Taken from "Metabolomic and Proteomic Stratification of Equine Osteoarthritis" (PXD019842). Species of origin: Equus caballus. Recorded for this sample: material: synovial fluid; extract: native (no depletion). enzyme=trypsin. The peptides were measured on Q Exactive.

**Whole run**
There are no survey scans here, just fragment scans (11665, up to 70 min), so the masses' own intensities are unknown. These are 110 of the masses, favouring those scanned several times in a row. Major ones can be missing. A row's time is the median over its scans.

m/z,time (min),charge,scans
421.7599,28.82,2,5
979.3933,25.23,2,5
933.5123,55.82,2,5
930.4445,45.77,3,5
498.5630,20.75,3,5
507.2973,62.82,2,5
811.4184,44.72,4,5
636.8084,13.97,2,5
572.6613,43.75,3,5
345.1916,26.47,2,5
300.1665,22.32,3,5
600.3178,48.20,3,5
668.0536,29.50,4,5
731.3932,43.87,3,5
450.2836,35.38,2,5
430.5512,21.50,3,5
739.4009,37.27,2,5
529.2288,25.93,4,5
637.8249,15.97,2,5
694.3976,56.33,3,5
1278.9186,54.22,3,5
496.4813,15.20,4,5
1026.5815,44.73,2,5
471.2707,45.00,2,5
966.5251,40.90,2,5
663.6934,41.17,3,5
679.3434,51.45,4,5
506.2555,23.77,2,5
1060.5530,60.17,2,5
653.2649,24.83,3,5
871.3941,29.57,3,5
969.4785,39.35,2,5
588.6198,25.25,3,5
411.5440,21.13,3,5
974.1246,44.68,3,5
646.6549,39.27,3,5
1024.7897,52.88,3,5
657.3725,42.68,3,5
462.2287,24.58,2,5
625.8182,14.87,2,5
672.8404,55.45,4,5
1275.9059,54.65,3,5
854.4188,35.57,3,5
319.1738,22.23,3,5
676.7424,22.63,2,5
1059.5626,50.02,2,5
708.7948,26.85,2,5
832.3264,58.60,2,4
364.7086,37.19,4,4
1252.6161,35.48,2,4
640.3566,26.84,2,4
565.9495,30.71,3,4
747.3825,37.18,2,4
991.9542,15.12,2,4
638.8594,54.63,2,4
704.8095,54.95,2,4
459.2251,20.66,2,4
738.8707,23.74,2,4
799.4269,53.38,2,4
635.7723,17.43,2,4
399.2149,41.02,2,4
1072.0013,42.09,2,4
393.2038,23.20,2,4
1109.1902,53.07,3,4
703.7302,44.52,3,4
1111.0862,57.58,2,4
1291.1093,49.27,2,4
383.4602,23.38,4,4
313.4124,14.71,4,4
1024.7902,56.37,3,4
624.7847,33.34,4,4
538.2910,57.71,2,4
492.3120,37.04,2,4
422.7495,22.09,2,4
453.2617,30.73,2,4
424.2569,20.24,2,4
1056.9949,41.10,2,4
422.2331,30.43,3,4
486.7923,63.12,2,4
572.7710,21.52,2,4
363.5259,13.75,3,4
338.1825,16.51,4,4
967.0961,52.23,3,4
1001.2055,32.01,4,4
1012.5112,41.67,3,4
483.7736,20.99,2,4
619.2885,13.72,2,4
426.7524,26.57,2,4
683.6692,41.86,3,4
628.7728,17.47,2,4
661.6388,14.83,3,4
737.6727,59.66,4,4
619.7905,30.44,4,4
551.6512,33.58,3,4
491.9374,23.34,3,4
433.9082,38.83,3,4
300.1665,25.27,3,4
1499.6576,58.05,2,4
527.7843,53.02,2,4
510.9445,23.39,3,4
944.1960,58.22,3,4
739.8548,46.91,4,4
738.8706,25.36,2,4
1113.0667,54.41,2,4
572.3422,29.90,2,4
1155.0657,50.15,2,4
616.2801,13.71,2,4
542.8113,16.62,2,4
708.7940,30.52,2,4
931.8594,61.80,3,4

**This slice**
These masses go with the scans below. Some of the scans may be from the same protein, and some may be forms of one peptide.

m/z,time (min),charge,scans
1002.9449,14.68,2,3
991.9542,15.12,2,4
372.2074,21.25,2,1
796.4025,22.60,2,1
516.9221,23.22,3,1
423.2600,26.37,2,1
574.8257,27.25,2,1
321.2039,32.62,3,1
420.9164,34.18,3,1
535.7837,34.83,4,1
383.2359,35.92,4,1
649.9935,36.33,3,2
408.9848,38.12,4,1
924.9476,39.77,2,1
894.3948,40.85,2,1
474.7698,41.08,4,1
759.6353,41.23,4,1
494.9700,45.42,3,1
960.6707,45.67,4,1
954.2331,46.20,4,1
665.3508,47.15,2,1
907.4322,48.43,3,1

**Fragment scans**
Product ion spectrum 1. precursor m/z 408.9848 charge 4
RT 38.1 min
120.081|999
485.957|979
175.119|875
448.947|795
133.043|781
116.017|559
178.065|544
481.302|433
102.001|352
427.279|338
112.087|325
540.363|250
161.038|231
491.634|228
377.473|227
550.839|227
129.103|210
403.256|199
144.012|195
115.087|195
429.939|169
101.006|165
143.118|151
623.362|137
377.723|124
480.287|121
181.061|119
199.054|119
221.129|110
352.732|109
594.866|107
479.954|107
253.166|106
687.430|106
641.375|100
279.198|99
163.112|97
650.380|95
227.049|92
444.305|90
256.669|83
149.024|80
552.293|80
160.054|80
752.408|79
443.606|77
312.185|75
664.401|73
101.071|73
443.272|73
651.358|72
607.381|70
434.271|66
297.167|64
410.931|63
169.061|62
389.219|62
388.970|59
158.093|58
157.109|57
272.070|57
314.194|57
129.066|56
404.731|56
Fragment ions: [(101.071, "imm. Q"), (112.087, "imm. R-NH3"), (120.081, "imm. F"), (133.043, "a1"), (157.109, "y1-H2O"), (158.093, "y1-NH3"), (175.119, "y1"), (272.070, "b2-NH3"), (279.198, "y4(2+)"), (314.194, "y2-NH3"), (352.732, "y5(2+)"), (403.256, "y6(2+)"), (404.731, "parent-NH3(4+)"), (410.931, "y10(3+)"), (427.279, "y3-NH3"), (429.939, "y11(3+)"), (444.305, "y3"), (448.947, "y12(3+)"), (481.302, "y8(2+)"), (491.634, "y13(3+)"), (540.363, "y4-NH3"), (550.839, "y9-NH3(2+)"), (607.381, "y10-NH3(2+)"), (664.401, "y12-NH3(2+)"), (687.430, "y5-NH3")]
Rank 1: C(cam)QGGLRGVTFLLRR (0.99)

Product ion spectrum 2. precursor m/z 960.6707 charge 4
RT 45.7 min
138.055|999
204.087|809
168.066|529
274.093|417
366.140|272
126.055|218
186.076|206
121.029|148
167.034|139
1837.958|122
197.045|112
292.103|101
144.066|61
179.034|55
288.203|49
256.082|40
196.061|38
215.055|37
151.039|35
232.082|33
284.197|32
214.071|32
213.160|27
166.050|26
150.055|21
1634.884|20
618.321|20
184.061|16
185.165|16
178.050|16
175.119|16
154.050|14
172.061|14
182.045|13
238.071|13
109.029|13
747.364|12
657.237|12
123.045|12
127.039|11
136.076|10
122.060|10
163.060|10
Fragment ions: [(136.076, "imm. Y"), (138.055, "HexNAc fragment"), (144.066, "HexNAc fragment"), (168.066, "HexNAc-2H2O"), (175.119, "y1"), (185.165, "a2"), (186.076, "HexNAc-H2O"), (204.087, "HexNAc"), (213.160, "b2"), (274.093, "NeuAc-H2O"), (284.197, "b3"), (288.203, "y2"), (292.103, "NeuAc"), (366.140, "HexHexNAc"), (618.321, "y5"), (657.237, "HexHexNAcNeuAc"), (747.364, "y6"), (1634.884, "Y0"), (1837.958, "Y1")]
Rank 1: VLAITYLN(HexNAc4Hex5NeuAc2)ESQDLR (0.90)

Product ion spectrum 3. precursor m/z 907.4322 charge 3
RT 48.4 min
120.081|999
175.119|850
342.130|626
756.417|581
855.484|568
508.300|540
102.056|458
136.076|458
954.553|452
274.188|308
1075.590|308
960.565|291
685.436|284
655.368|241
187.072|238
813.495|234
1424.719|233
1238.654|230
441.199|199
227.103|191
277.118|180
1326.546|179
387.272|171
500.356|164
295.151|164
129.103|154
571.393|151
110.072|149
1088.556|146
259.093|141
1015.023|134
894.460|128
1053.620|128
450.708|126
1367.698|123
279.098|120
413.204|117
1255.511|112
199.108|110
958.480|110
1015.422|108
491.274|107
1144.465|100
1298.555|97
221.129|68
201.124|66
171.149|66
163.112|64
Fragment ions: [(102.056, "a1"), (110.072, "imm. H"), (120.081, "imm. F"), (175.119, "y1"), (187.072, "b2"), (199.108, "internal-PE-CO"), (201.124, "internal-VT"), (227.103, "internal-PE"), (295.151, "y2-NH3"), (342.130, "internal-PED"), (441.199, "internal-PEDV"), (491.274, "y4-NH3"), (508.300, "y4"), (655.368, "y5"), (756.417, "y6"), (855.484, "y7"), (954.553, "y8"), (958.480, "y17(2+)"), (1015.023, "y18(2+)"), (1053.620, "y9"), (1088.556, "y19(2+)"), (1255.511, "b11"), (1298.555, "a12"), (1326.546, "b12")]
Rank 1: EGDDQFLEVAEAPEDVVVTFPVHR, carrying a sodium ion in place of a proton (+21.982 Da) at an undetermined site (0.90)

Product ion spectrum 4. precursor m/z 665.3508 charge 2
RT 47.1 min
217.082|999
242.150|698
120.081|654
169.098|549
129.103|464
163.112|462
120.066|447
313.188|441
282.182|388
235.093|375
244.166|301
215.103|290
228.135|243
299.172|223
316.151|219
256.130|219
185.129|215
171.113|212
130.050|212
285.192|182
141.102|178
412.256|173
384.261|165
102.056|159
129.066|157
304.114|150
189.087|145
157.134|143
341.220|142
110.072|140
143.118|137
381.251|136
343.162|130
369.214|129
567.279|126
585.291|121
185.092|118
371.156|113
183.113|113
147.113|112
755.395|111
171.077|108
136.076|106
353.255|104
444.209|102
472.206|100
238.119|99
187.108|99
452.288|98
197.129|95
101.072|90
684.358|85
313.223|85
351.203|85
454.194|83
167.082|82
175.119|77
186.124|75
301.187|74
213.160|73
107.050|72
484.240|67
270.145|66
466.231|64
Fragment ions: [(102.056, "y1-H2O"), (120.066, "y1"), (189.087, "a2"), (217.082, "b2"), (228.135, "internal-GAV"), (235.093, "y2"), (238.119, "internal-SPA-H2O"), (242.150, "internal-ALG"), (256.130, "internal-SPA"), (282.182, "internal-PAL"), (304.114, "b3"), (313.188, "internal-ALGA"), (316.151, "y3-H2O"), (341.220, "internal-VALG"), (343.162, "internal-GAVD"), (369.214, "internal-SPAL"), (371.156, "internal-DSPA"), (381.251, "internal-PALV"), (444.209, "y5-H2O"), (452.288, "internal-PALVA"), (454.194, "b5-H2O"), (472.206, "b5"), (567.279, "b6-H2O"), (585.291, "b6"), (684.358, "b7"), (755.395, "b8")]
Rank 1: TDSPALVALGAVDT (0.99)

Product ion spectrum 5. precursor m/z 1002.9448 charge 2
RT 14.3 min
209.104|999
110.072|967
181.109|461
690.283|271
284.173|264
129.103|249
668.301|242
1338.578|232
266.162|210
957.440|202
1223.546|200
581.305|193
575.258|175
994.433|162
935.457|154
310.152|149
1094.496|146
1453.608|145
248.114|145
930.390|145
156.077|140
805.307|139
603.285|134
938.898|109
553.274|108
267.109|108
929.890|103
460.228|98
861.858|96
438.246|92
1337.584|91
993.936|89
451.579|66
Fragment ions: [(110.072, "imm. H"), (129.103, "y1-H2O"), (181.109, "a2"), (209.104, "b2"), (266.162, "y2-H2O"), (267.109, "internal-EH"), (284.173, "y2"), (310.152, "b3"), (438.246, "b4"), (553.274, "b5"), (581.305, "y5"), (668.301, "b6"), (929.890, "b16(2+)"), (930.390, "b16(2+) iso1"), (957.440, "y8"), (993.936, "parent-H2O(2+)"), (994.433, "parent-NH3(2+)"), (1094.496, "y9"), (1223.546, "y10"), (1337.584, "y11")]
Rank 1: HATKDDNEHPQEPAEHK and a sodium ion in place of a proton (+21.982 Da), position not fixed by the fragments (0.90)

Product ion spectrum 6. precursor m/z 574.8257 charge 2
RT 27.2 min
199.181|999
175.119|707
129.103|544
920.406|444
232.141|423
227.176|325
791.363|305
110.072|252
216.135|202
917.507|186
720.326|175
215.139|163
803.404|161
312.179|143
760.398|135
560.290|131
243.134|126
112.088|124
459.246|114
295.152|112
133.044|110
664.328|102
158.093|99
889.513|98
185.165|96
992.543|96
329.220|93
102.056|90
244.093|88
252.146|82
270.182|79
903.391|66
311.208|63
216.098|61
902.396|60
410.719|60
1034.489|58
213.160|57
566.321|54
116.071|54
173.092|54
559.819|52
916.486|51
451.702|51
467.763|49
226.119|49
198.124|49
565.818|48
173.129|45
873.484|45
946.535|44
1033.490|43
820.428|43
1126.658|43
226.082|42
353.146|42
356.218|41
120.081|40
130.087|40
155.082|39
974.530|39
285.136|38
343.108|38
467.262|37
Fragment ions: [(112.088, "imm. R-NH3"), (158.093, "y1-NH3"), (175.119, "y1"), (198.124, "b2-H2O"), (216.135, "b2"), (232.141, "y2"), (270.182, "internal-GIV"), (311.208, "b3-H2O"), (329.220, "b3"), (410.719, "y8(2+)"), (467.262, "y9(2+)"), (565.818, "parent-H2O(2+)"), (566.321, "parent-H2O(2+) iso1"), (803.404, "y8-NH3"), (820.428, "y8"), (889.513, "a9"), (916.486, "y9-NH3"), (917.507, "b9"), (946.535, "a10"), (974.530, "b10")]
Rank 1: SKLPGIVAEGR with a sodium ion in place of a proton (+21.982 Da) (unlocalised) (0.40)

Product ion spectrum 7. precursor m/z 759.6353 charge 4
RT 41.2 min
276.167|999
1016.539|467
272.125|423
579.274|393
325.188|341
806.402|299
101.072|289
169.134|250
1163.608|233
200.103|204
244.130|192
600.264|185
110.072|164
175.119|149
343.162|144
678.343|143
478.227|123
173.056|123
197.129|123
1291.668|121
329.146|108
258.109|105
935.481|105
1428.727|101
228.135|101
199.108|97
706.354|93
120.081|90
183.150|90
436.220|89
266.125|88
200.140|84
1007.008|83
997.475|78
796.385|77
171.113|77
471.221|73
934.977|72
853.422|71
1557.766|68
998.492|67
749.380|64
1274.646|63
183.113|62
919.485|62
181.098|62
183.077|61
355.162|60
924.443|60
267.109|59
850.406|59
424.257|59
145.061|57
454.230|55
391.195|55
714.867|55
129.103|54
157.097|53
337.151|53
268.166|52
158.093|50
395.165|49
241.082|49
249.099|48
Fragment ions: [(101.072, "imm. Q"), (110.072, "imm. H"), (120.081, "imm. F"), (129.103, "internal-GV-CO"), (145.061, "a2"), (157.097, "internal-GV"), (158.093, "y1-NH3"), (169.134, "internal-PV-CO"), (171.113, "internal-VA"), (173.056, "b2"), (175.119, "y1"), (181.098, "internal-PT-H2O"), (197.129, "internal-PV"), (199.108, "internal-PT"), (200.103, "internal-AQ"), (200.140, "internal-VQ-CO"), (228.135, "internal-VQ"), (244.130, "a3"), (249.099, "internal-EH-H2O"), (258.109, "internal-QE"), (266.125, "internal-HQ"), (267.109, "internal-EH"), (268.166, "internal-PLG"), (272.125, "b3"), (276.167, "y2"), (325.188, "internal-PVQ"), (329.146, "internal-AQE"), (337.151, "internal-QEP-H2O"), (343.162, "b4"), (355.162, "internal-QEP"), (391.195, "y3"), (395.165, "internal-EHQ"), (424.257, "internal-PVQV"), (454.230, "internal-QEPV"), (471.221, "b5"), (478.227, "y4"), (579.274, "y5"), (600.264, "b6"), (678.343, "y6"), (706.354, "y13-NH3(2+)"), (714.867, "y13(2+)"), (749.380, "y7"), (796.385, "b8"), (806.402, "y8"), (919.485, "y9"), (924.443, "b9"), (934.977, "y17(2+)"), (935.481, "y17(2+) iso1"), (998.492, "y19-NH3(2+)"), (1007.008, "y19(2+)"), (1016.539, "y10"), (1163.608, "y11"), (1274.646, "y12-NH3"), (1291.668, "y12"), (1428.727, "y13"), (1557.766, "y14")]
Rank 1: DGVAQEPVQVGSPTIEHQFPLGAVTSDTR (0.99)

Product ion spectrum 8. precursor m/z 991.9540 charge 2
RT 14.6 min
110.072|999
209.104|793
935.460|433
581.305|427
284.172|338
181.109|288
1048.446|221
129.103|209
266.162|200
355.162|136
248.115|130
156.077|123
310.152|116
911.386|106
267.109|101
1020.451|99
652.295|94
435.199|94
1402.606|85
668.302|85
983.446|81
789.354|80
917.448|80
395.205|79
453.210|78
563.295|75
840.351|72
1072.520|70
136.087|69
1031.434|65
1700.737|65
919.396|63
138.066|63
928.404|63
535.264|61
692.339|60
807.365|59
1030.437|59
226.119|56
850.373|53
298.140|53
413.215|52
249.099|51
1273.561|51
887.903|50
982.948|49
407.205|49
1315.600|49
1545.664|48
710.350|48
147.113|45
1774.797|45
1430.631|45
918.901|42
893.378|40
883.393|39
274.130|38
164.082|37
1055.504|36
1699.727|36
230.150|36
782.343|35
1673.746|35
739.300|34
Relative to scan 5, this peptide measures about 21.98 Da lighter. Recurring here: that scan's b2, b3, b6, y2 and y5. Shifted by that mass, divided by the ion's charge: that scan's b16(2+) to 918.901, y8 to 935.460, y9 to 1072.520, y11 to 1315.600.
Fragment ions: [(110.072, "imm. H"), (129.103, "y1-H2O"), (147.113, "y1"), (181.109, "a2"), (209.104, "b2"), (226.119, "internal-PQ"), (230.150, "internal-TK"), (249.099, "internal-EH-H2O"), (266.162, "y2-H2O"), (267.109, "internal-EH"), (284.172, "y2"), (298.140, "internal-EPA"), (310.152, "b3"), (355.162, "internal-PQE"), (395.205, "y3-H2O"), (413.215, "y3"), (435.199, "internal-PAEH"), (535.264, "b5-H2O"), (563.295, "y5-H2O"), (581.305, "y5"), (652.295, "internal-PQEPAE"), (668.302, "b6"), (692.339, "y6-H2O"), (710.350, "y6"), (782.343, "b7"), (850.373, "b15(2+)"), (883.393, "a8"), (887.903, "y15(2+)"), (893.378, "b8-H2O"), (911.386, "b8"), (917.448, "y8-H2O"), (918.901, "b16(2+)"), (919.396, "b16(2+) iso1"), (935.460, "y8"), (982.948, "parent-H2O(2+)"), (983.446, "parent-NH3(2+)"), (1020.451, "a9"), (1030.437, "b9-H2O"), (1031.434, "b9-H2O iso1"), (1048.446, "b9"), (1072.520, "y9"), (1273.561, "b11"), (1315.600, "y11"), (1402.606, "b12"), (1430.631, "y12"), (1545.664, "y13"), (1673.746, "y14"), (1699.727, "b15"), (1700.737, "b15 iso1"), (1774.797, "y15")]
Rank 1: HATKDDNEHPQEPAEHK (0.99)

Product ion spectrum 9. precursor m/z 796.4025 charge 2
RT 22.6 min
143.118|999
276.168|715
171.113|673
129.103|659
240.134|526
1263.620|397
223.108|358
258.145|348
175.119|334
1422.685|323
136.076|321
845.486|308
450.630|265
Fragment ions: [(143.118, "a2"), (171.113, "b2"), (175.119, "y1"), (240.134, "b3-H2O"), (258.145, "b3"), (276.168, "y2"), (845.486, "y7"), (1263.620, "y11")]
Rank 1: AVSASDSEKQALETR (0.90)

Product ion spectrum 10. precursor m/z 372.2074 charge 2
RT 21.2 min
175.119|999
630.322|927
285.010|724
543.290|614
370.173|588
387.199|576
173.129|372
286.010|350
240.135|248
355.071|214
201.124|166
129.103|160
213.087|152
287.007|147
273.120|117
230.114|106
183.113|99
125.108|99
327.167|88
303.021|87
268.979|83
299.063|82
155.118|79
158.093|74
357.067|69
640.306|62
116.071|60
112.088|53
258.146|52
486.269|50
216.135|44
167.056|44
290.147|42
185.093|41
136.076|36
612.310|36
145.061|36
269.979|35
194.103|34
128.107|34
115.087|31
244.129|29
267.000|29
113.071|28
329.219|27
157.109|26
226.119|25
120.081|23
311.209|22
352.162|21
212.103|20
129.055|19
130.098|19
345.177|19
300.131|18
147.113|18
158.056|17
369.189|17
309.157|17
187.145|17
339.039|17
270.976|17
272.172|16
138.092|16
Fragment ions: [(112.088, "imm. R-NH3"), (145.061, "internal-SG"), (157.109, "y1-H2O"), (158.093, "y1-NH3"), (173.129, "a2"), (175.119, "y1"), (183.113, "b2-H2O"), (185.093, "internal-PD-CO"), (201.124, "b2"), (213.087, "internal-PD"), (226.119, "internal-SGV-H2O"), (240.135, "b3-H2O"), (244.129, "internal-SGV"), (258.146, "b3"), (273.120, "y2-NH3"), (290.147, "y2"), (369.189, "y3-H2O"), (370.173, "y3-NH3"), (387.199, "y3"), (486.269, "y4"), (543.290, "y5"), (612.310, "y6-H2O"), (630.322, "y6")]
Rank 1: LSGVPDR (0.99)

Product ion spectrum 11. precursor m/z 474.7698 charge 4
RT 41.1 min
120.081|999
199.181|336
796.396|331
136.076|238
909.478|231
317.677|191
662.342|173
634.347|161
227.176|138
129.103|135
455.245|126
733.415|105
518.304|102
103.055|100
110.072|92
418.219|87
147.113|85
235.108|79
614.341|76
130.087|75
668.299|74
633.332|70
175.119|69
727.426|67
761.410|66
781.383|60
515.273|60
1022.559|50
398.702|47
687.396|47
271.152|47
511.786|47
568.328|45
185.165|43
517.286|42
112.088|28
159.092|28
Fragment ions: [(112.088, "imm. R-NH3"), (120.081, "imm. F"), (129.103, "y1-H2O"), (130.087, "y1-NH3"), (136.076, "imm. Y"), (147.113, "y1"), (199.181, "internal-LI-CO"), (227.176, "internal-LI"), (271.152, "internal-NR"), (398.702, "y6(2+)"), (418.219, "b3"), (455.245, "y7(2+)"), (511.786, "y8(2+)"), (515.273, "b4"), (518.304, "y4"), (568.328, "y9(2+)"), (633.332, "y5"), (634.347, "a5"), (662.342, "b5"), (733.415, "a6"), (761.410, "b6"), (796.396, "y6"), (909.478, "y7"), (1022.559, "y8")]
Rank 1: FNRPFVLIIYDRNTK (0.99)

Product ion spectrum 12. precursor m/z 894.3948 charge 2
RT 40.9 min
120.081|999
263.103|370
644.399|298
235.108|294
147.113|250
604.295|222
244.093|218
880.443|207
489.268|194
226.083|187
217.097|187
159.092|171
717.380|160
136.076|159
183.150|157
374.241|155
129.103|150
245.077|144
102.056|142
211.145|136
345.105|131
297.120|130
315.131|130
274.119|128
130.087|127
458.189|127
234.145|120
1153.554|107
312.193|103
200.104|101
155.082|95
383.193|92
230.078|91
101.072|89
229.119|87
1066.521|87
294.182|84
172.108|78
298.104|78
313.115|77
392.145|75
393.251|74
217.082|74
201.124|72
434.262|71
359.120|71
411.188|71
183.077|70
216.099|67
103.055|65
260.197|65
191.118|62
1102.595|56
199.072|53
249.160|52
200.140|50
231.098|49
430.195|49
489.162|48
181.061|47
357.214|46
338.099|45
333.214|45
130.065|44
Fragment ions: [(102.056, "imm. E"), (120.081, "imm. F"), (129.103, "y1-H2O"), (130.087, "y1-NH3"), (136.076, "imm. Y"), (147.113, "y1"), (159.092, "imm. W"), (199.072, "internal-ES-H2O"), (201.124, "internal-LD-CO"), (216.099, "internal-EN-CO"), (217.082, "internal-ES"), (226.083, "internal-EN-H2O"), (229.119, "internal-LD"), (230.078, "internal-DN"), (235.108, "a2"), (244.093, "internal-EN"), (245.077, "internal-DE"), (260.197, "y2"), (263.103, "b2"), (274.119, "internal-SW"), (345.105, "internal-DDN"), (357.214, "y3-NH3"), (359.120, "internal-DEN"), (374.241, "y3"), (392.145, "b3"), (458.189, "internal-LDDN"), (489.162, "b4-NH3"), (489.268, "y4"), (604.295, "y5"), (717.380, "y6"), (880.443, "y7"), (1066.521, "y8"), (1153.554, "y9")]
Rank 1: FDENESWYLDDNIK (0.99)

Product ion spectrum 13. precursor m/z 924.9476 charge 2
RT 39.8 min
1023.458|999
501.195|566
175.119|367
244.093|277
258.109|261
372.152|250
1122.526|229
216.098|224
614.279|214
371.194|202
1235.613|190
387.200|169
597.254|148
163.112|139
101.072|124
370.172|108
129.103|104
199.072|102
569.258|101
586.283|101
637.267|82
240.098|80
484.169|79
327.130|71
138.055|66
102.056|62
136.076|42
Fragment ions: [(101.072, "imm. Q"), (102.056, "imm. E"), (136.076, "imm. Y"), (175.119, "y1"), (216.098, "a2"), (240.098, "internal-EQ-H2O"), (244.093, "b2"), (258.109, "internal-EQ"), (370.172, "y3-NH3"), (371.194, "internal-QEL"), (372.152, "b3"), (387.200, "y3"), (484.169, "b4-NH3"), (501.195, "b4"), (586.283, "a5"), (597.254, "b5-NH3"), (614.279, "b5"), (637.267, "internal-PMSSAY"), (1023.458, "y9"), (1122.526, "y10"), (1235.613, "y11")]
Rank 1: (cam)-GEQELLVPMSSAYPDR (0.65) / GE(cam)QELLVPMSSAYPDR (0.10)
Same sequence; the site is what is uncertain.

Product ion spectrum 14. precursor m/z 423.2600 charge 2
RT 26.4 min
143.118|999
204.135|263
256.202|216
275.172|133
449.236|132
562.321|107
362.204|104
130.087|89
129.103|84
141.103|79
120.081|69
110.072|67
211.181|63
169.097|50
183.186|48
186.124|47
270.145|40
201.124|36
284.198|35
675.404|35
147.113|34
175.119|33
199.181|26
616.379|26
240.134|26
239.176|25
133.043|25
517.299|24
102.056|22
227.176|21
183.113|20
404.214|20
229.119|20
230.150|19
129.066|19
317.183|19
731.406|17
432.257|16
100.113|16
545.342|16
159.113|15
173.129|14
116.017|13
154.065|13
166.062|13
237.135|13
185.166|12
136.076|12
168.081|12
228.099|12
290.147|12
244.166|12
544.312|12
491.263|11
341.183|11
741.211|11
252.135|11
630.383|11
Fragment ions: [(129.103, "y1-H2O"), (130.087, "y1-NH3"), (147.113, "y1"), (199.181, "a2"), (227.176, "b2"), (256.202, "a3"), (275.172, "y2"), (284.198, "b3"), (362.204, "y3"), (449.236, "y4"), (544.312, "y5-H2O"), (562.321, "y5")]
Rank 1: LLGISSQK (0.99)

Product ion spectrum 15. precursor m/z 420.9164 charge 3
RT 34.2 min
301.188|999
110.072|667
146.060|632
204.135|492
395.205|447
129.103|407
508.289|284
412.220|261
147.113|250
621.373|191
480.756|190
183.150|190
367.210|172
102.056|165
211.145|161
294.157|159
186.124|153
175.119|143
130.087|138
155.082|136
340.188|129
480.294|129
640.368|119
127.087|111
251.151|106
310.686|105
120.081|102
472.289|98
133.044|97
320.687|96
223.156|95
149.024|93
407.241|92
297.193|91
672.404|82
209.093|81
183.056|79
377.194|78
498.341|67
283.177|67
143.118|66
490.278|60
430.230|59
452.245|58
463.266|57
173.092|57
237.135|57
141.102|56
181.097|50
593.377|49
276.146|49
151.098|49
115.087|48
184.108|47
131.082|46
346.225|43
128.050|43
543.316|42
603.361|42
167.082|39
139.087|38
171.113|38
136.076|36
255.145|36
Fragment ions: [(102.056, "imm. E"), (110.072, "imm. H"), (127.087, "internal-PG-CO"), (129.103, "y1-H2O"), (130.087, "y1-NH3"), (131.082, "a2"), (147.113, "y1"), (151.098, "y3(2+)"), (155.082, "internal-PG"), (183.150, "internal-LP-CO"), (186.124, "y2-H2O"), (204.135, "y2"), (211.145, "internal-LP"), (223.156, "internal-HI-CO"), (237.135, "internal-VH"), (251.151, "internal-HI"), (283.177, "y3-H2O"), (294.157, "internal-GVH"), (301.188, "y3"), (320.687, "y6(2+)"), (340.188, "internal-PLE"), (367.210, "a4"), (377.194, "b4-H2O"), (395.205, "b4"), (407.241, "internal-GVHI"), (412.220, "y4-H2O"), (430.230, "y4"), (480.294, "a5"), (490.278, "b5-H2O"), (508.289, "b5"), (543.316, "y5"), (593.377, "a6"), (603.361, "b6-H2O"), (621.373, "b6"), (640.368, "y6")]
Rank 1: TGVHILPLEPGK (0.99)

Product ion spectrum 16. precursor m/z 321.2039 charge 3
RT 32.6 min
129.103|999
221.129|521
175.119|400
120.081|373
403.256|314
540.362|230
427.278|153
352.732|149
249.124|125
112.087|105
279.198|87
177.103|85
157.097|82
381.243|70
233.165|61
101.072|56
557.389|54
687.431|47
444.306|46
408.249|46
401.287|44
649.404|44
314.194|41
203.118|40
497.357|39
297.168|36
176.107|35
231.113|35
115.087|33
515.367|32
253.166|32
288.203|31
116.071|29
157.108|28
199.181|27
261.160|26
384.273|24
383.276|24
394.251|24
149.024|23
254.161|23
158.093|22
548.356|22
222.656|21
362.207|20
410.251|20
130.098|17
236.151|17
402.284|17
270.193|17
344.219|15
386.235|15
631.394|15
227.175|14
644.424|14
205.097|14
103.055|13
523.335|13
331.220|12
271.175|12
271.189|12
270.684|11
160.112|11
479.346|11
Against scan 1, this peptide measures about 671.32 Da lighter. Recurring here: that scan's y1, y3, y4(2+), y5(2+) and y6(2+).
Fragment ions: [(112.087, "imm. R-NH3"), (120.081, "imm. F"), (129.103, "a2"), (157.097, "b2"), (157.108, "y1-H2O"), (158.093, "y1-NH3"), (175.119, "y1"), (199.181, "internal-LL-CO"), (221.129, "internal-TF-CO"), (222.656, "y3(2+)"), (227.175, "internal-LL"), (231.113, "internal-TF-H2O"), (233.165, "internal-FL-CO"), (249.124, "internal-TF"), (261.160, "internal-FL"), (270.193, "internal-LR"), (270.684, "y4-NH3(2+)"), (279.198, "y4(2+)"), (314.194, "y2-NH3"), (331.220, "y2"), (344.219, "y5-NH3(2+)"), (352.732, "y5(2+)"), (362.207, "internal-TFL"), (383.276, "internal-LLR"), (403.256, "y6(2+)"), (427.278, "y3-NH3"), (444.306, "y3"), (540.362, "y4-NH3"), (557.389, "y4"), (687.431, "y5-NH3")]
Rank 1: GVTFLLRR (0.99)

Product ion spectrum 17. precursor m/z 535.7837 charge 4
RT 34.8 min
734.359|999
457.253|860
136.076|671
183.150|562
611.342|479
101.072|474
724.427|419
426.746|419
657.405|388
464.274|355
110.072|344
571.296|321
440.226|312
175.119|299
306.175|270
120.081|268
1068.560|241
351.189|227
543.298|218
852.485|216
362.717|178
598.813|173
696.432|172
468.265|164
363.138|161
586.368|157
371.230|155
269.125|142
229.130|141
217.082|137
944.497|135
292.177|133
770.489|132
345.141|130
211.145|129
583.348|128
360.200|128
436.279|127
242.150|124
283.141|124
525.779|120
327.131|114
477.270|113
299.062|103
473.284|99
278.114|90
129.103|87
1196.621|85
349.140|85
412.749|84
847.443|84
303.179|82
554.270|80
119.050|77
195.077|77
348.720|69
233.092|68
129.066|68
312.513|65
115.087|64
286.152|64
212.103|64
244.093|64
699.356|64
Fragment ions: [(101.072, "imm. Q"), (110.072, "imm. H"), (120.081, "imm. F"), (136.076, "imm. Y"), (175.119, "y1"), (212.103, "internal-NP"), (217.082, "internal-TD"), (229.130, "y4(2+)"), (242.150, "b6(3+)"), (244.093, "internal-DQ"), (269.125, "internal-NPG"), (278.114, "internal-YN"), (283.141, "internal-PGQ"), (286.152, "y5(2+)"), (303.179, "y2"), (306.175, "b5(2+)"), (327.131, "internal-QTD-H2O"), (345.141, "internal-QTD"), (351.189, "b3"), (360.200, "y3"), (362.717, "b6(2+)"), (426.746, "b7(2+)"), (436.279, "a4"), (440.226, "y4-NH3"), (457.253, "y4"), (464.274, "b4"), (468.265, "b8-H2O(2+)"), (477.270, "b8(2+)"), (525.779, "b9-H2O(2+)"), (554.270, "y5-NH3"), (571.296, "y5"), (583.348, "a5"), (598.813, "b10(2+)"), (611.342, "b5"), (696.432, "a6"), (724.427, "b6"), (734.359, "y6"), (847.443, "y7"), (852.485, "b7"), (944.497, "y8"), (1068.560, "b9"), (1196.621, "b10")]
Rank 1: RGHLFLQTDQPIYNPGQR (0.99)
Another precursor seems to contribute: LPC(cam)SENHLALALNR, 3+, precursor 536.62. Ions: b2 211.145, y4 473.284, y5 586.368, y6 657.405, y7 770.489

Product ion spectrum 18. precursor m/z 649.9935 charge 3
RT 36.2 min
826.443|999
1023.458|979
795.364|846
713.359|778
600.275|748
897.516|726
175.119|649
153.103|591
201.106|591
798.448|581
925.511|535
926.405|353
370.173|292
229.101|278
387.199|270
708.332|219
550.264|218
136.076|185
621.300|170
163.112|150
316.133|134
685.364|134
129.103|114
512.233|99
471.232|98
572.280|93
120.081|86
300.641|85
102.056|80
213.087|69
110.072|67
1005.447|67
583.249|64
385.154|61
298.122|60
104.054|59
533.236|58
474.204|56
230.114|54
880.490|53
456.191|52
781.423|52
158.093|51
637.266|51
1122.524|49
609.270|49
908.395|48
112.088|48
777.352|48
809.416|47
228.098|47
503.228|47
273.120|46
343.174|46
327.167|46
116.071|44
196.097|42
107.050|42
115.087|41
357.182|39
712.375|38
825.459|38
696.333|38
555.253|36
Fragment ions: [(102.056, "imm. E"), (104.054, "imm. M"), (112.088, "imm. R-NH3"), (136.076, "imm. Y"), (158.093, "y1-NH3"), (175.119, "y1"), (201.106, "internal-PM-CO"), (213.087, "internal-PD"), (229.101, "internal-PM"), (273.120, "y2-NH3"), (298.122, "internal-PMS-H2O"), (300.641, "b5(2+)"), (316.133, "internal-PMS"), (343.174, "b3"), (357.182, "b6(2+)"), (370.173, "y3-NH3"), (387.199, "y3"), (471.232, "b4"), (474.204, "internal-PMSSA"), (503.228, "y9-H2O(2+)"), (512.233, "y9(2+)"), (533.236, "y4-NH3"), (550.264, "y4"), (572.280, "a5"), (583.249, "b5-NH3"), (600.275, "b5"), (621.300, "y5"), (637.266, "internal-PMSSAY"), (685.364, "a6"), (696.333, "b6-NH3"), (708.332, "y6"), (713.359, "b6"), (777.352, "y7-H2O"), (795.364, "y7"), (798.448, "a7"), (809.416, "b7-NH3"), (826.443, "b7"), (897.516, "a8"), (908.395, "y8-H2O"), (925.511, "b8"), (926.405, "y8"), (1005.447, "y9-H2O"), (1023.458, "y9"), (1122.524, "y10")]
Rank 1: RGEQELLVPMSSAYPDR (0.99)

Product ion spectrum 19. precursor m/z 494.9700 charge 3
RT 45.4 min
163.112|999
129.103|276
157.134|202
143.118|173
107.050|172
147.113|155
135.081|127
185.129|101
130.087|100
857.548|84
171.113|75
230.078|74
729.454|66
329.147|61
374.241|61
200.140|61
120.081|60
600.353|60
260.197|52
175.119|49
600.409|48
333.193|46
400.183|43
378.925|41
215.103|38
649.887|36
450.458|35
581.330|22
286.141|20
Fragment ions: [(129.103, "y1-H2O"), (130.087, "y1-NH3"), (147.113, "y1"), (157.134, "a2"), (185.129, "b2"), (260.197, "y2"), (286.141, "internal-AVD"), (329.147, "internal-VDN"), (374.241, "y3"), (400.183, "internal-AVDN"), (600.353, "y10(2+)"), (600.409, "y5"), (649.887, "y11(2+)"), (729.454, "y6"), (857.548, "y7")]
Rank 1: LAVDNIKELLNIK (0.99)

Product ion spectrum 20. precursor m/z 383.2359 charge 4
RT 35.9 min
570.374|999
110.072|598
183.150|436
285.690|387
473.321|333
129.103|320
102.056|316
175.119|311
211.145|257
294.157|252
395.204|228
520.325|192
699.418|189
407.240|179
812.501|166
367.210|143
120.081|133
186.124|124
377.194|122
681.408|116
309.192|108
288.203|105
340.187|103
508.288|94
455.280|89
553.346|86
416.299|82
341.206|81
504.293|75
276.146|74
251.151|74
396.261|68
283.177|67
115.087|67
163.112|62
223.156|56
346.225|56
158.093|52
Against scan 15, the neutral mass is about 269.19 Da heavier. Recurring here: that scan's b4 and b5. Moved by the same mass, divided by the ion's charge: scan 15's y1 to 416.299 (y3 here), y2 to 473.321 (y4 here), y3 to 570.374 (y5 here), y3(2+) to 285.690 (y5(2+) here), y4 to 699.418 (y6 here).
Fragment ions: [(102.056, "imm. E"), (110.072, "imm. H"), (158.093, "y1-NH3"), (175.119, "y1"), (183.150, "internal-LP-CO"), (186.124, "internal-GK"), (211.145, "internal-LP"), (223.156, "internal-HI-CO"), (251.151, "internal-HI"), (283.177, "internal-PGK"), (285.690, "y5(2+)"), (288.203, "y2"), (294.157, "internal-GVH"), (340.187, "internal-PLE"), (341.206, "y6-H2O(2+)"), (367.210, "a4"), (377.194, "b4-H2O"), (395.204, "b4"), (396.261, "internal-PGKL"), (407.240, "internal-GVHI"), (416.299, "y3"), (455.280, "y8(2+)"), (473.321, "y4"), (508.288, "b5"), (553.346, "y5-NH3"), (570.374, "y5"), (681.408, "y6-H2O"), (699.418, "y6"), (812.501, "y7")]
Rank 1: TGVHILPLEPGKLR (0.99)

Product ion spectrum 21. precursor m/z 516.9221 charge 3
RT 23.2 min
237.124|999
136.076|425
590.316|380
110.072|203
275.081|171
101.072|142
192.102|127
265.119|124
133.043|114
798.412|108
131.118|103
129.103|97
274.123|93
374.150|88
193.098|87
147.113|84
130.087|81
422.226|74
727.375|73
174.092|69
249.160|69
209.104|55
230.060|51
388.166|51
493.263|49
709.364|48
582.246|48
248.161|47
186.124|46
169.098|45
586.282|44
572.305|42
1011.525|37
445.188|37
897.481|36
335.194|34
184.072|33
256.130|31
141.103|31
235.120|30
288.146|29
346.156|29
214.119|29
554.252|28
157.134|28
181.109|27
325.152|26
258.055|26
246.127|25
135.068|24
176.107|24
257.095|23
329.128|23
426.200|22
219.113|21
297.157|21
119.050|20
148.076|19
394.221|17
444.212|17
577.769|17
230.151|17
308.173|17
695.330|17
Fragment ions: [(110.072, "imm. H"), (129.103, "y1-H2O"), (130.087, "y1-NH3"), (133.043, "imm. C(cam)"), (136.076, "imm. Y"), (141.103, "internal-PA-CO"), (147.113, "y1"), (169.098, "internal-PA"), (181.109, "internal-AH-CO"), (186.124, "internal-NV-CO"), (209.104, "internal-AH"), (214.119, "internal-NV"), (230.151, "y2-H2O"), (235.120, "internal-HP"), (237.124, "a2"), (246.127, "internal-IC(cam)-CO"), (248.161, "y2"), (256.130, "internal-PAS"), (265.119, "b2"), (274.123, "internal-IC(cam)"), (275.081, "internal-C(cam)N"), (308.173, "internal-VAH"), (335.194, "y3"), (374.150, "internal-C(cam)NV"), (388.166, "internal-IC(cam)N"), (422.226, "y4"), (444.212, "internal-PASST"), (445.188, "internal-C(cam)NVA"), (493.263, "y5"), (572.305, "y6-H2O"), (577.769, "y11-NH3(2+)"), (586.282, "y11(2+)"), (590.316, "y6"), (709.364, "y7-H2O"), (727.375, "y7"), (798.412, "y8"), (897.481, "y9"), (1011.525, "y10")]
Rank 1: TYIC(cam)NVAHPASSTK (0.99)

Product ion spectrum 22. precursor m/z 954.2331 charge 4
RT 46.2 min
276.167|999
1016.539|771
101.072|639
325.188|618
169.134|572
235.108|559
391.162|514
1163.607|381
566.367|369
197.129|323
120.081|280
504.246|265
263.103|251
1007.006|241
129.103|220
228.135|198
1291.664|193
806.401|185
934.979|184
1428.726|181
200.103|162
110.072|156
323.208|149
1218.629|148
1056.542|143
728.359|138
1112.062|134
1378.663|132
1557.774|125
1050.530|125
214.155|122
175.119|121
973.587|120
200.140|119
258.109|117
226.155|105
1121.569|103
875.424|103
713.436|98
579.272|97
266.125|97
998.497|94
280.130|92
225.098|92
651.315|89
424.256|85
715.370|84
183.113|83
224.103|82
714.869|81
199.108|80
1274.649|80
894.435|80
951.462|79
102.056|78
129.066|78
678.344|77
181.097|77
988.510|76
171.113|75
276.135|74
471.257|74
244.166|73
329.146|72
Against scan 7, this peptide measures about 778.39 Da heavier. Recurring here: scan 7's y10, y11, y12, y13, y13(2+), y14, y17(2+) and y19(2+). Moved by the same mass: scan 7's b2 to 951.462 (b8 here), b3 to 1050.530 (b9 here), b4 to 1121.569 (b10 here), b6 to 1378.663 (b12 here).
Fragment ions: [(101.072, "imm. Q"), (102.056, "imm. E"), (110.072, "imm. H"), (120.081, "imm. F"), (129.066, "internal-GA"), (169.134, "internal-PV-CO"), (171.113, "internal-VA"), (175.119, "y1"), (181.097, "internal-PT-H2O"), (197.129, "internal-PV"), (199.108, "internal-PT"), (200.103, "internal-AQ"), (200.140, "internal-VQ-CO"), (228.135, "internal-VQ"), (235.108, "a2"), (258.109, "internal-QE"), (263.103, "b2"), (266.125, "internal-HQ"), (276.135, "internal-FQ"), (276.167, "y2"), (325.188, "internal-PVQ"), (329.146, "internal-AQE"), (391.162, "b3"), (424.256, "internal-PVQV"), (504.246, "b4"), (579.272, "y5"), (651.315, "b5"), (678.344, "y6"), (714.869, "y13(2+)"), (715.370, "y13(2+) iso1"), (806.401, "y8"), (894.435, "b7"), (934.979, "y17(2+)"), (951.462, "b8"), (998.497, "y19-NH3(2+)"), (1007.006, "y19(2+)"), (1016.539, "y10"), (1050.530, "b9"), (1056.542, "y20(2+)"), (1112.062, "y21-NH3(2+)"), (1121.569, "b10"), (1163.607, "y11"), (1218.629, "y23(2+)"), (1274.649, "y12-NH3"), (1291.664, "y12"), (1378.663, "b12"), (1428.726, "y13"), (1557.774, "y14")]
Rank 1: DFQLFKDGVAQEPVQVGSPTIEHQFPLGAVTSDTR (0.99)

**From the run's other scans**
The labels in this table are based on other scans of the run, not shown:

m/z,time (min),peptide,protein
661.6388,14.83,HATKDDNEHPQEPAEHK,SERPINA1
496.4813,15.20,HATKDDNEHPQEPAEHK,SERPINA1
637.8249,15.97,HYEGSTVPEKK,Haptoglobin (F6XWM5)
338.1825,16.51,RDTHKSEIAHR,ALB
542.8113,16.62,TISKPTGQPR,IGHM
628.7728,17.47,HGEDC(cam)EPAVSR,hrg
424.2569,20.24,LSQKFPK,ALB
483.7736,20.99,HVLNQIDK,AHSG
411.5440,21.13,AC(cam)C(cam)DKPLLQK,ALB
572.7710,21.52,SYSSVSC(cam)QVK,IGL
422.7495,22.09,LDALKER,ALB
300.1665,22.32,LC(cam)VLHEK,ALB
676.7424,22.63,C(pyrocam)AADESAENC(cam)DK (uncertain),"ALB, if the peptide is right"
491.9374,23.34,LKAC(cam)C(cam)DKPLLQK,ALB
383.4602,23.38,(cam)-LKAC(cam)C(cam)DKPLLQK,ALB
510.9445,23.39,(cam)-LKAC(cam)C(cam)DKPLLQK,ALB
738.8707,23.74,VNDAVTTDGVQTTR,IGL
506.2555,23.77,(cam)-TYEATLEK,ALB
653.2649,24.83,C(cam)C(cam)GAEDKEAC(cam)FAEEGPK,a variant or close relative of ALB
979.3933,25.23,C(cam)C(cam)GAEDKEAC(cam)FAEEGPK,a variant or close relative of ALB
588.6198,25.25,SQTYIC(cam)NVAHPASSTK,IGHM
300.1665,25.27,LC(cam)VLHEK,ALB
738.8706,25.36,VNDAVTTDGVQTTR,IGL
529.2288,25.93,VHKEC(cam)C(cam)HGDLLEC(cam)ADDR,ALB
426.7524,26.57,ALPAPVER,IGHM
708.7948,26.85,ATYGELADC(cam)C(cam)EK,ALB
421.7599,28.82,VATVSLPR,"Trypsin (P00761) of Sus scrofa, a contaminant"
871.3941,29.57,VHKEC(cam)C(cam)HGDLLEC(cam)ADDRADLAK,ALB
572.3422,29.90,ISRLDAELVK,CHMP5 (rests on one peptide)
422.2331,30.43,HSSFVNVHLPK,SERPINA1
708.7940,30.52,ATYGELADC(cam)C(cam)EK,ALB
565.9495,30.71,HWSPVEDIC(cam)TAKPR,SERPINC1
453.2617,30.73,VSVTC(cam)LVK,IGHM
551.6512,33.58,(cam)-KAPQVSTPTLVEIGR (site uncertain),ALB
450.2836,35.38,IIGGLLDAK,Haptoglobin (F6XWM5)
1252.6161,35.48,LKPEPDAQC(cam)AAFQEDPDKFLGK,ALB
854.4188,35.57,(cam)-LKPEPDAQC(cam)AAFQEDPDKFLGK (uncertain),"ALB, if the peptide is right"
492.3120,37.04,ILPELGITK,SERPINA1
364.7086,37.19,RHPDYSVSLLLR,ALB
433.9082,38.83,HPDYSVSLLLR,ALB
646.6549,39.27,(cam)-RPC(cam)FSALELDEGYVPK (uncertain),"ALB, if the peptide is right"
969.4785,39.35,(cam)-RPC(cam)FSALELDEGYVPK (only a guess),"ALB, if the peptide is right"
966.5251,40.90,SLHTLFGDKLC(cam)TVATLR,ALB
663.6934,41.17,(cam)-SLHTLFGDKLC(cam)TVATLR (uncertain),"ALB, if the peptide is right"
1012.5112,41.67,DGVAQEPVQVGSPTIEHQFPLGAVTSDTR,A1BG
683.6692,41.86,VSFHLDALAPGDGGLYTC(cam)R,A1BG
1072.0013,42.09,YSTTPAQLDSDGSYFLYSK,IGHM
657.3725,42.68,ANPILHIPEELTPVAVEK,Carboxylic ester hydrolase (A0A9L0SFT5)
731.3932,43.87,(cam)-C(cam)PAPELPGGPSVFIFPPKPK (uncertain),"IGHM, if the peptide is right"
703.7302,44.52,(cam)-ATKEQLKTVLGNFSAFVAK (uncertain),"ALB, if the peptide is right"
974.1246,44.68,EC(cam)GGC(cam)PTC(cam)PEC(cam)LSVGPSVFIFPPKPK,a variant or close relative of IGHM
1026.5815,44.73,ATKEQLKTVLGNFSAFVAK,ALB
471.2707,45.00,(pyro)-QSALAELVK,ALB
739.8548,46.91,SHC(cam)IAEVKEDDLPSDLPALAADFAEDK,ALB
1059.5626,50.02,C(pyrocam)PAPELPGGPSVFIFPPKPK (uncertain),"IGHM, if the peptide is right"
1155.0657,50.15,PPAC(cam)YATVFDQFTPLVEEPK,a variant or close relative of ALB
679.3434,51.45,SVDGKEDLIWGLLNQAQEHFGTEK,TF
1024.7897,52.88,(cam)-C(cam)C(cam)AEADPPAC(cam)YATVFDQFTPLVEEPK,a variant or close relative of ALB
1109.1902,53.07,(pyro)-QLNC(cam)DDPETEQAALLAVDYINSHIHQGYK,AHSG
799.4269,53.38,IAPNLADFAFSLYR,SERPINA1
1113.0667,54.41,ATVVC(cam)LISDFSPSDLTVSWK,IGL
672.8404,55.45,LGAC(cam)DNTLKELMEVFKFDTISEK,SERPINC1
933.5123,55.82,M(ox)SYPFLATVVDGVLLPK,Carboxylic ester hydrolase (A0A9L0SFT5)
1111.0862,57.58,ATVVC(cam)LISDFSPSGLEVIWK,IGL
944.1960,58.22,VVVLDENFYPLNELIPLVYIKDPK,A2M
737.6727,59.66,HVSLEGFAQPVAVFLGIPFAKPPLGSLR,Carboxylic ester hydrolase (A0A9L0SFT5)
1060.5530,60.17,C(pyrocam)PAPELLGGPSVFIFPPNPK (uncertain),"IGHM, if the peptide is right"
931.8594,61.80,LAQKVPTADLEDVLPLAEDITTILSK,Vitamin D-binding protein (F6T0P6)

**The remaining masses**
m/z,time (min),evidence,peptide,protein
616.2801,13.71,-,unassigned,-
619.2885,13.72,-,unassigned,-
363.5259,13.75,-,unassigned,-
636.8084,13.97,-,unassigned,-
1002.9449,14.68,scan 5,HATKDDNEHPQEPAEHK with a sodium ion in place of a proton (+21.982 Da); the site is not settled,SERPINA1
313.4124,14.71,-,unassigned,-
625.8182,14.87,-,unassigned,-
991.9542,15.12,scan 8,HATKDDNEHPQEPAEHK,SERPINA1
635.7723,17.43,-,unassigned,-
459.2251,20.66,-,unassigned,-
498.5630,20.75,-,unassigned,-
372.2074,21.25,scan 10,LSGVPDR,Immunoglobulin V-set domain-containing protein (A0A5F5PZ33)
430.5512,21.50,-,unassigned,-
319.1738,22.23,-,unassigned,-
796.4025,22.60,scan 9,AVSASDSEKQALETR,ITIH4
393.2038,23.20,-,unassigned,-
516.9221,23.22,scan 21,TYIC(cam)NVAHPASSTK,IGHM
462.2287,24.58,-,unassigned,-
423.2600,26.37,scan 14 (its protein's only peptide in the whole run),LLGISSQK,LAMA2 (rests on one peptide)
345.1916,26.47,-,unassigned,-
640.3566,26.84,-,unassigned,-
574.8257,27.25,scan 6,"SKLPGIVAEGR and a sodium ion in place of a proton (+21.982 Da), position not fixed by the fragments (only a guess)","SERPINC1, if the peptide is right"
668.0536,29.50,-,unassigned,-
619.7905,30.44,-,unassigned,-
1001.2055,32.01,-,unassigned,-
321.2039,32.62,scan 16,GVTFLLRR,A1BG
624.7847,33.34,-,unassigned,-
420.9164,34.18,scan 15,TGVHILPLEPGK,A2M
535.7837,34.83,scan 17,RGHLFLQTDQPIYNPGQR,C4a anaphylatoxin (A0A9L0R7H5)
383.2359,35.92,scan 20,TGVHILPLEPGKLR,A2M
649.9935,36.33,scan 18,RGEQELLVPMSSAYPDR,A1BG
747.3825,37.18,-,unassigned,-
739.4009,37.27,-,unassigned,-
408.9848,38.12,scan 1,C(cam)QGGLRGVTFLLRR,A1BG
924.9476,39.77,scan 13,(cam)-GEQELLVPMSSAYPDR (uncertain),"A1BG, if the peptide is right"
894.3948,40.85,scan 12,FDENESWYLDDNIK,Ceruloplasmin (F6PQ46)
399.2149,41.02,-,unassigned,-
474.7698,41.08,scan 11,FNRPFVLIIYDRNTK,SERPINA1
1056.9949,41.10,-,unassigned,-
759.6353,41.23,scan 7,DGVAQEPVQVGSPTIEHQFPLGAVTSDTR,A1BG
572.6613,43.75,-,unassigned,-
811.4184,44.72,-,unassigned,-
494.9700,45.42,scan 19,LAVDNIKELLNIK,Complement C2 (A0A3Q2IDE0)
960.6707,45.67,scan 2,VLAITYLN(HexNAc4Hex5NeuAc2)ESQDLR,hrg
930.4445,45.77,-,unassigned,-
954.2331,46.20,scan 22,DFQLFKDGVAQEPVQVGSPTIEHQFPLGAVTSDTR,A1BG
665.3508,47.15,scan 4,TDSPALVALGAVDT,C4a anaphylatoxin (A0A9L0R7H5)
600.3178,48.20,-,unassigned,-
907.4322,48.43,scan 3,EGDDQFLEVAEAPEDVVVTFPVHR + a sodium ion in place of a proton (+21.982 Da) (site open),A1BG
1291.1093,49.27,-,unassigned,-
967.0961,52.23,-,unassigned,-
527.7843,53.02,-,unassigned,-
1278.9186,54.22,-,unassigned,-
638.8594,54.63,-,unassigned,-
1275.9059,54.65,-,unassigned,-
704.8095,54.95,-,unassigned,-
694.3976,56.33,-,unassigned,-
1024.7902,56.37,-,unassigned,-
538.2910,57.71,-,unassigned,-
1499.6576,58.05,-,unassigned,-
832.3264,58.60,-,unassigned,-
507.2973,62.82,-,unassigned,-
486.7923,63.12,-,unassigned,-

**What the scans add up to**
- Scans 1, 3, 7, 16, 18 and 22: 6 peptides of Alpha-1-B glycoprotein (A1BG, F6VJR6). These scans cover residues 57-91, 142-179 and 248-264 of its 506 residues. Scan 13 may belong here too.
- Scans 4 and 17: 2 peptides of C4a anaphylatoxin (LOC100059239, A0A9L0R7H5). These scans cover residues 138-155 and 593-606 of its 1744 residues.
- Scans 5, 8 and 11: 2 peptides of Serpin family A member 1 (SERPINA1, A0A5F5PRE7). These scans cover residues 36-52 and 434-448 of its 462 residues.
- Scans 15 and 20: 2 peptides of Alpha-2-macroglobulin (A2M, F6QAD8). These scans cover residues 510-523 of its 1467 residues.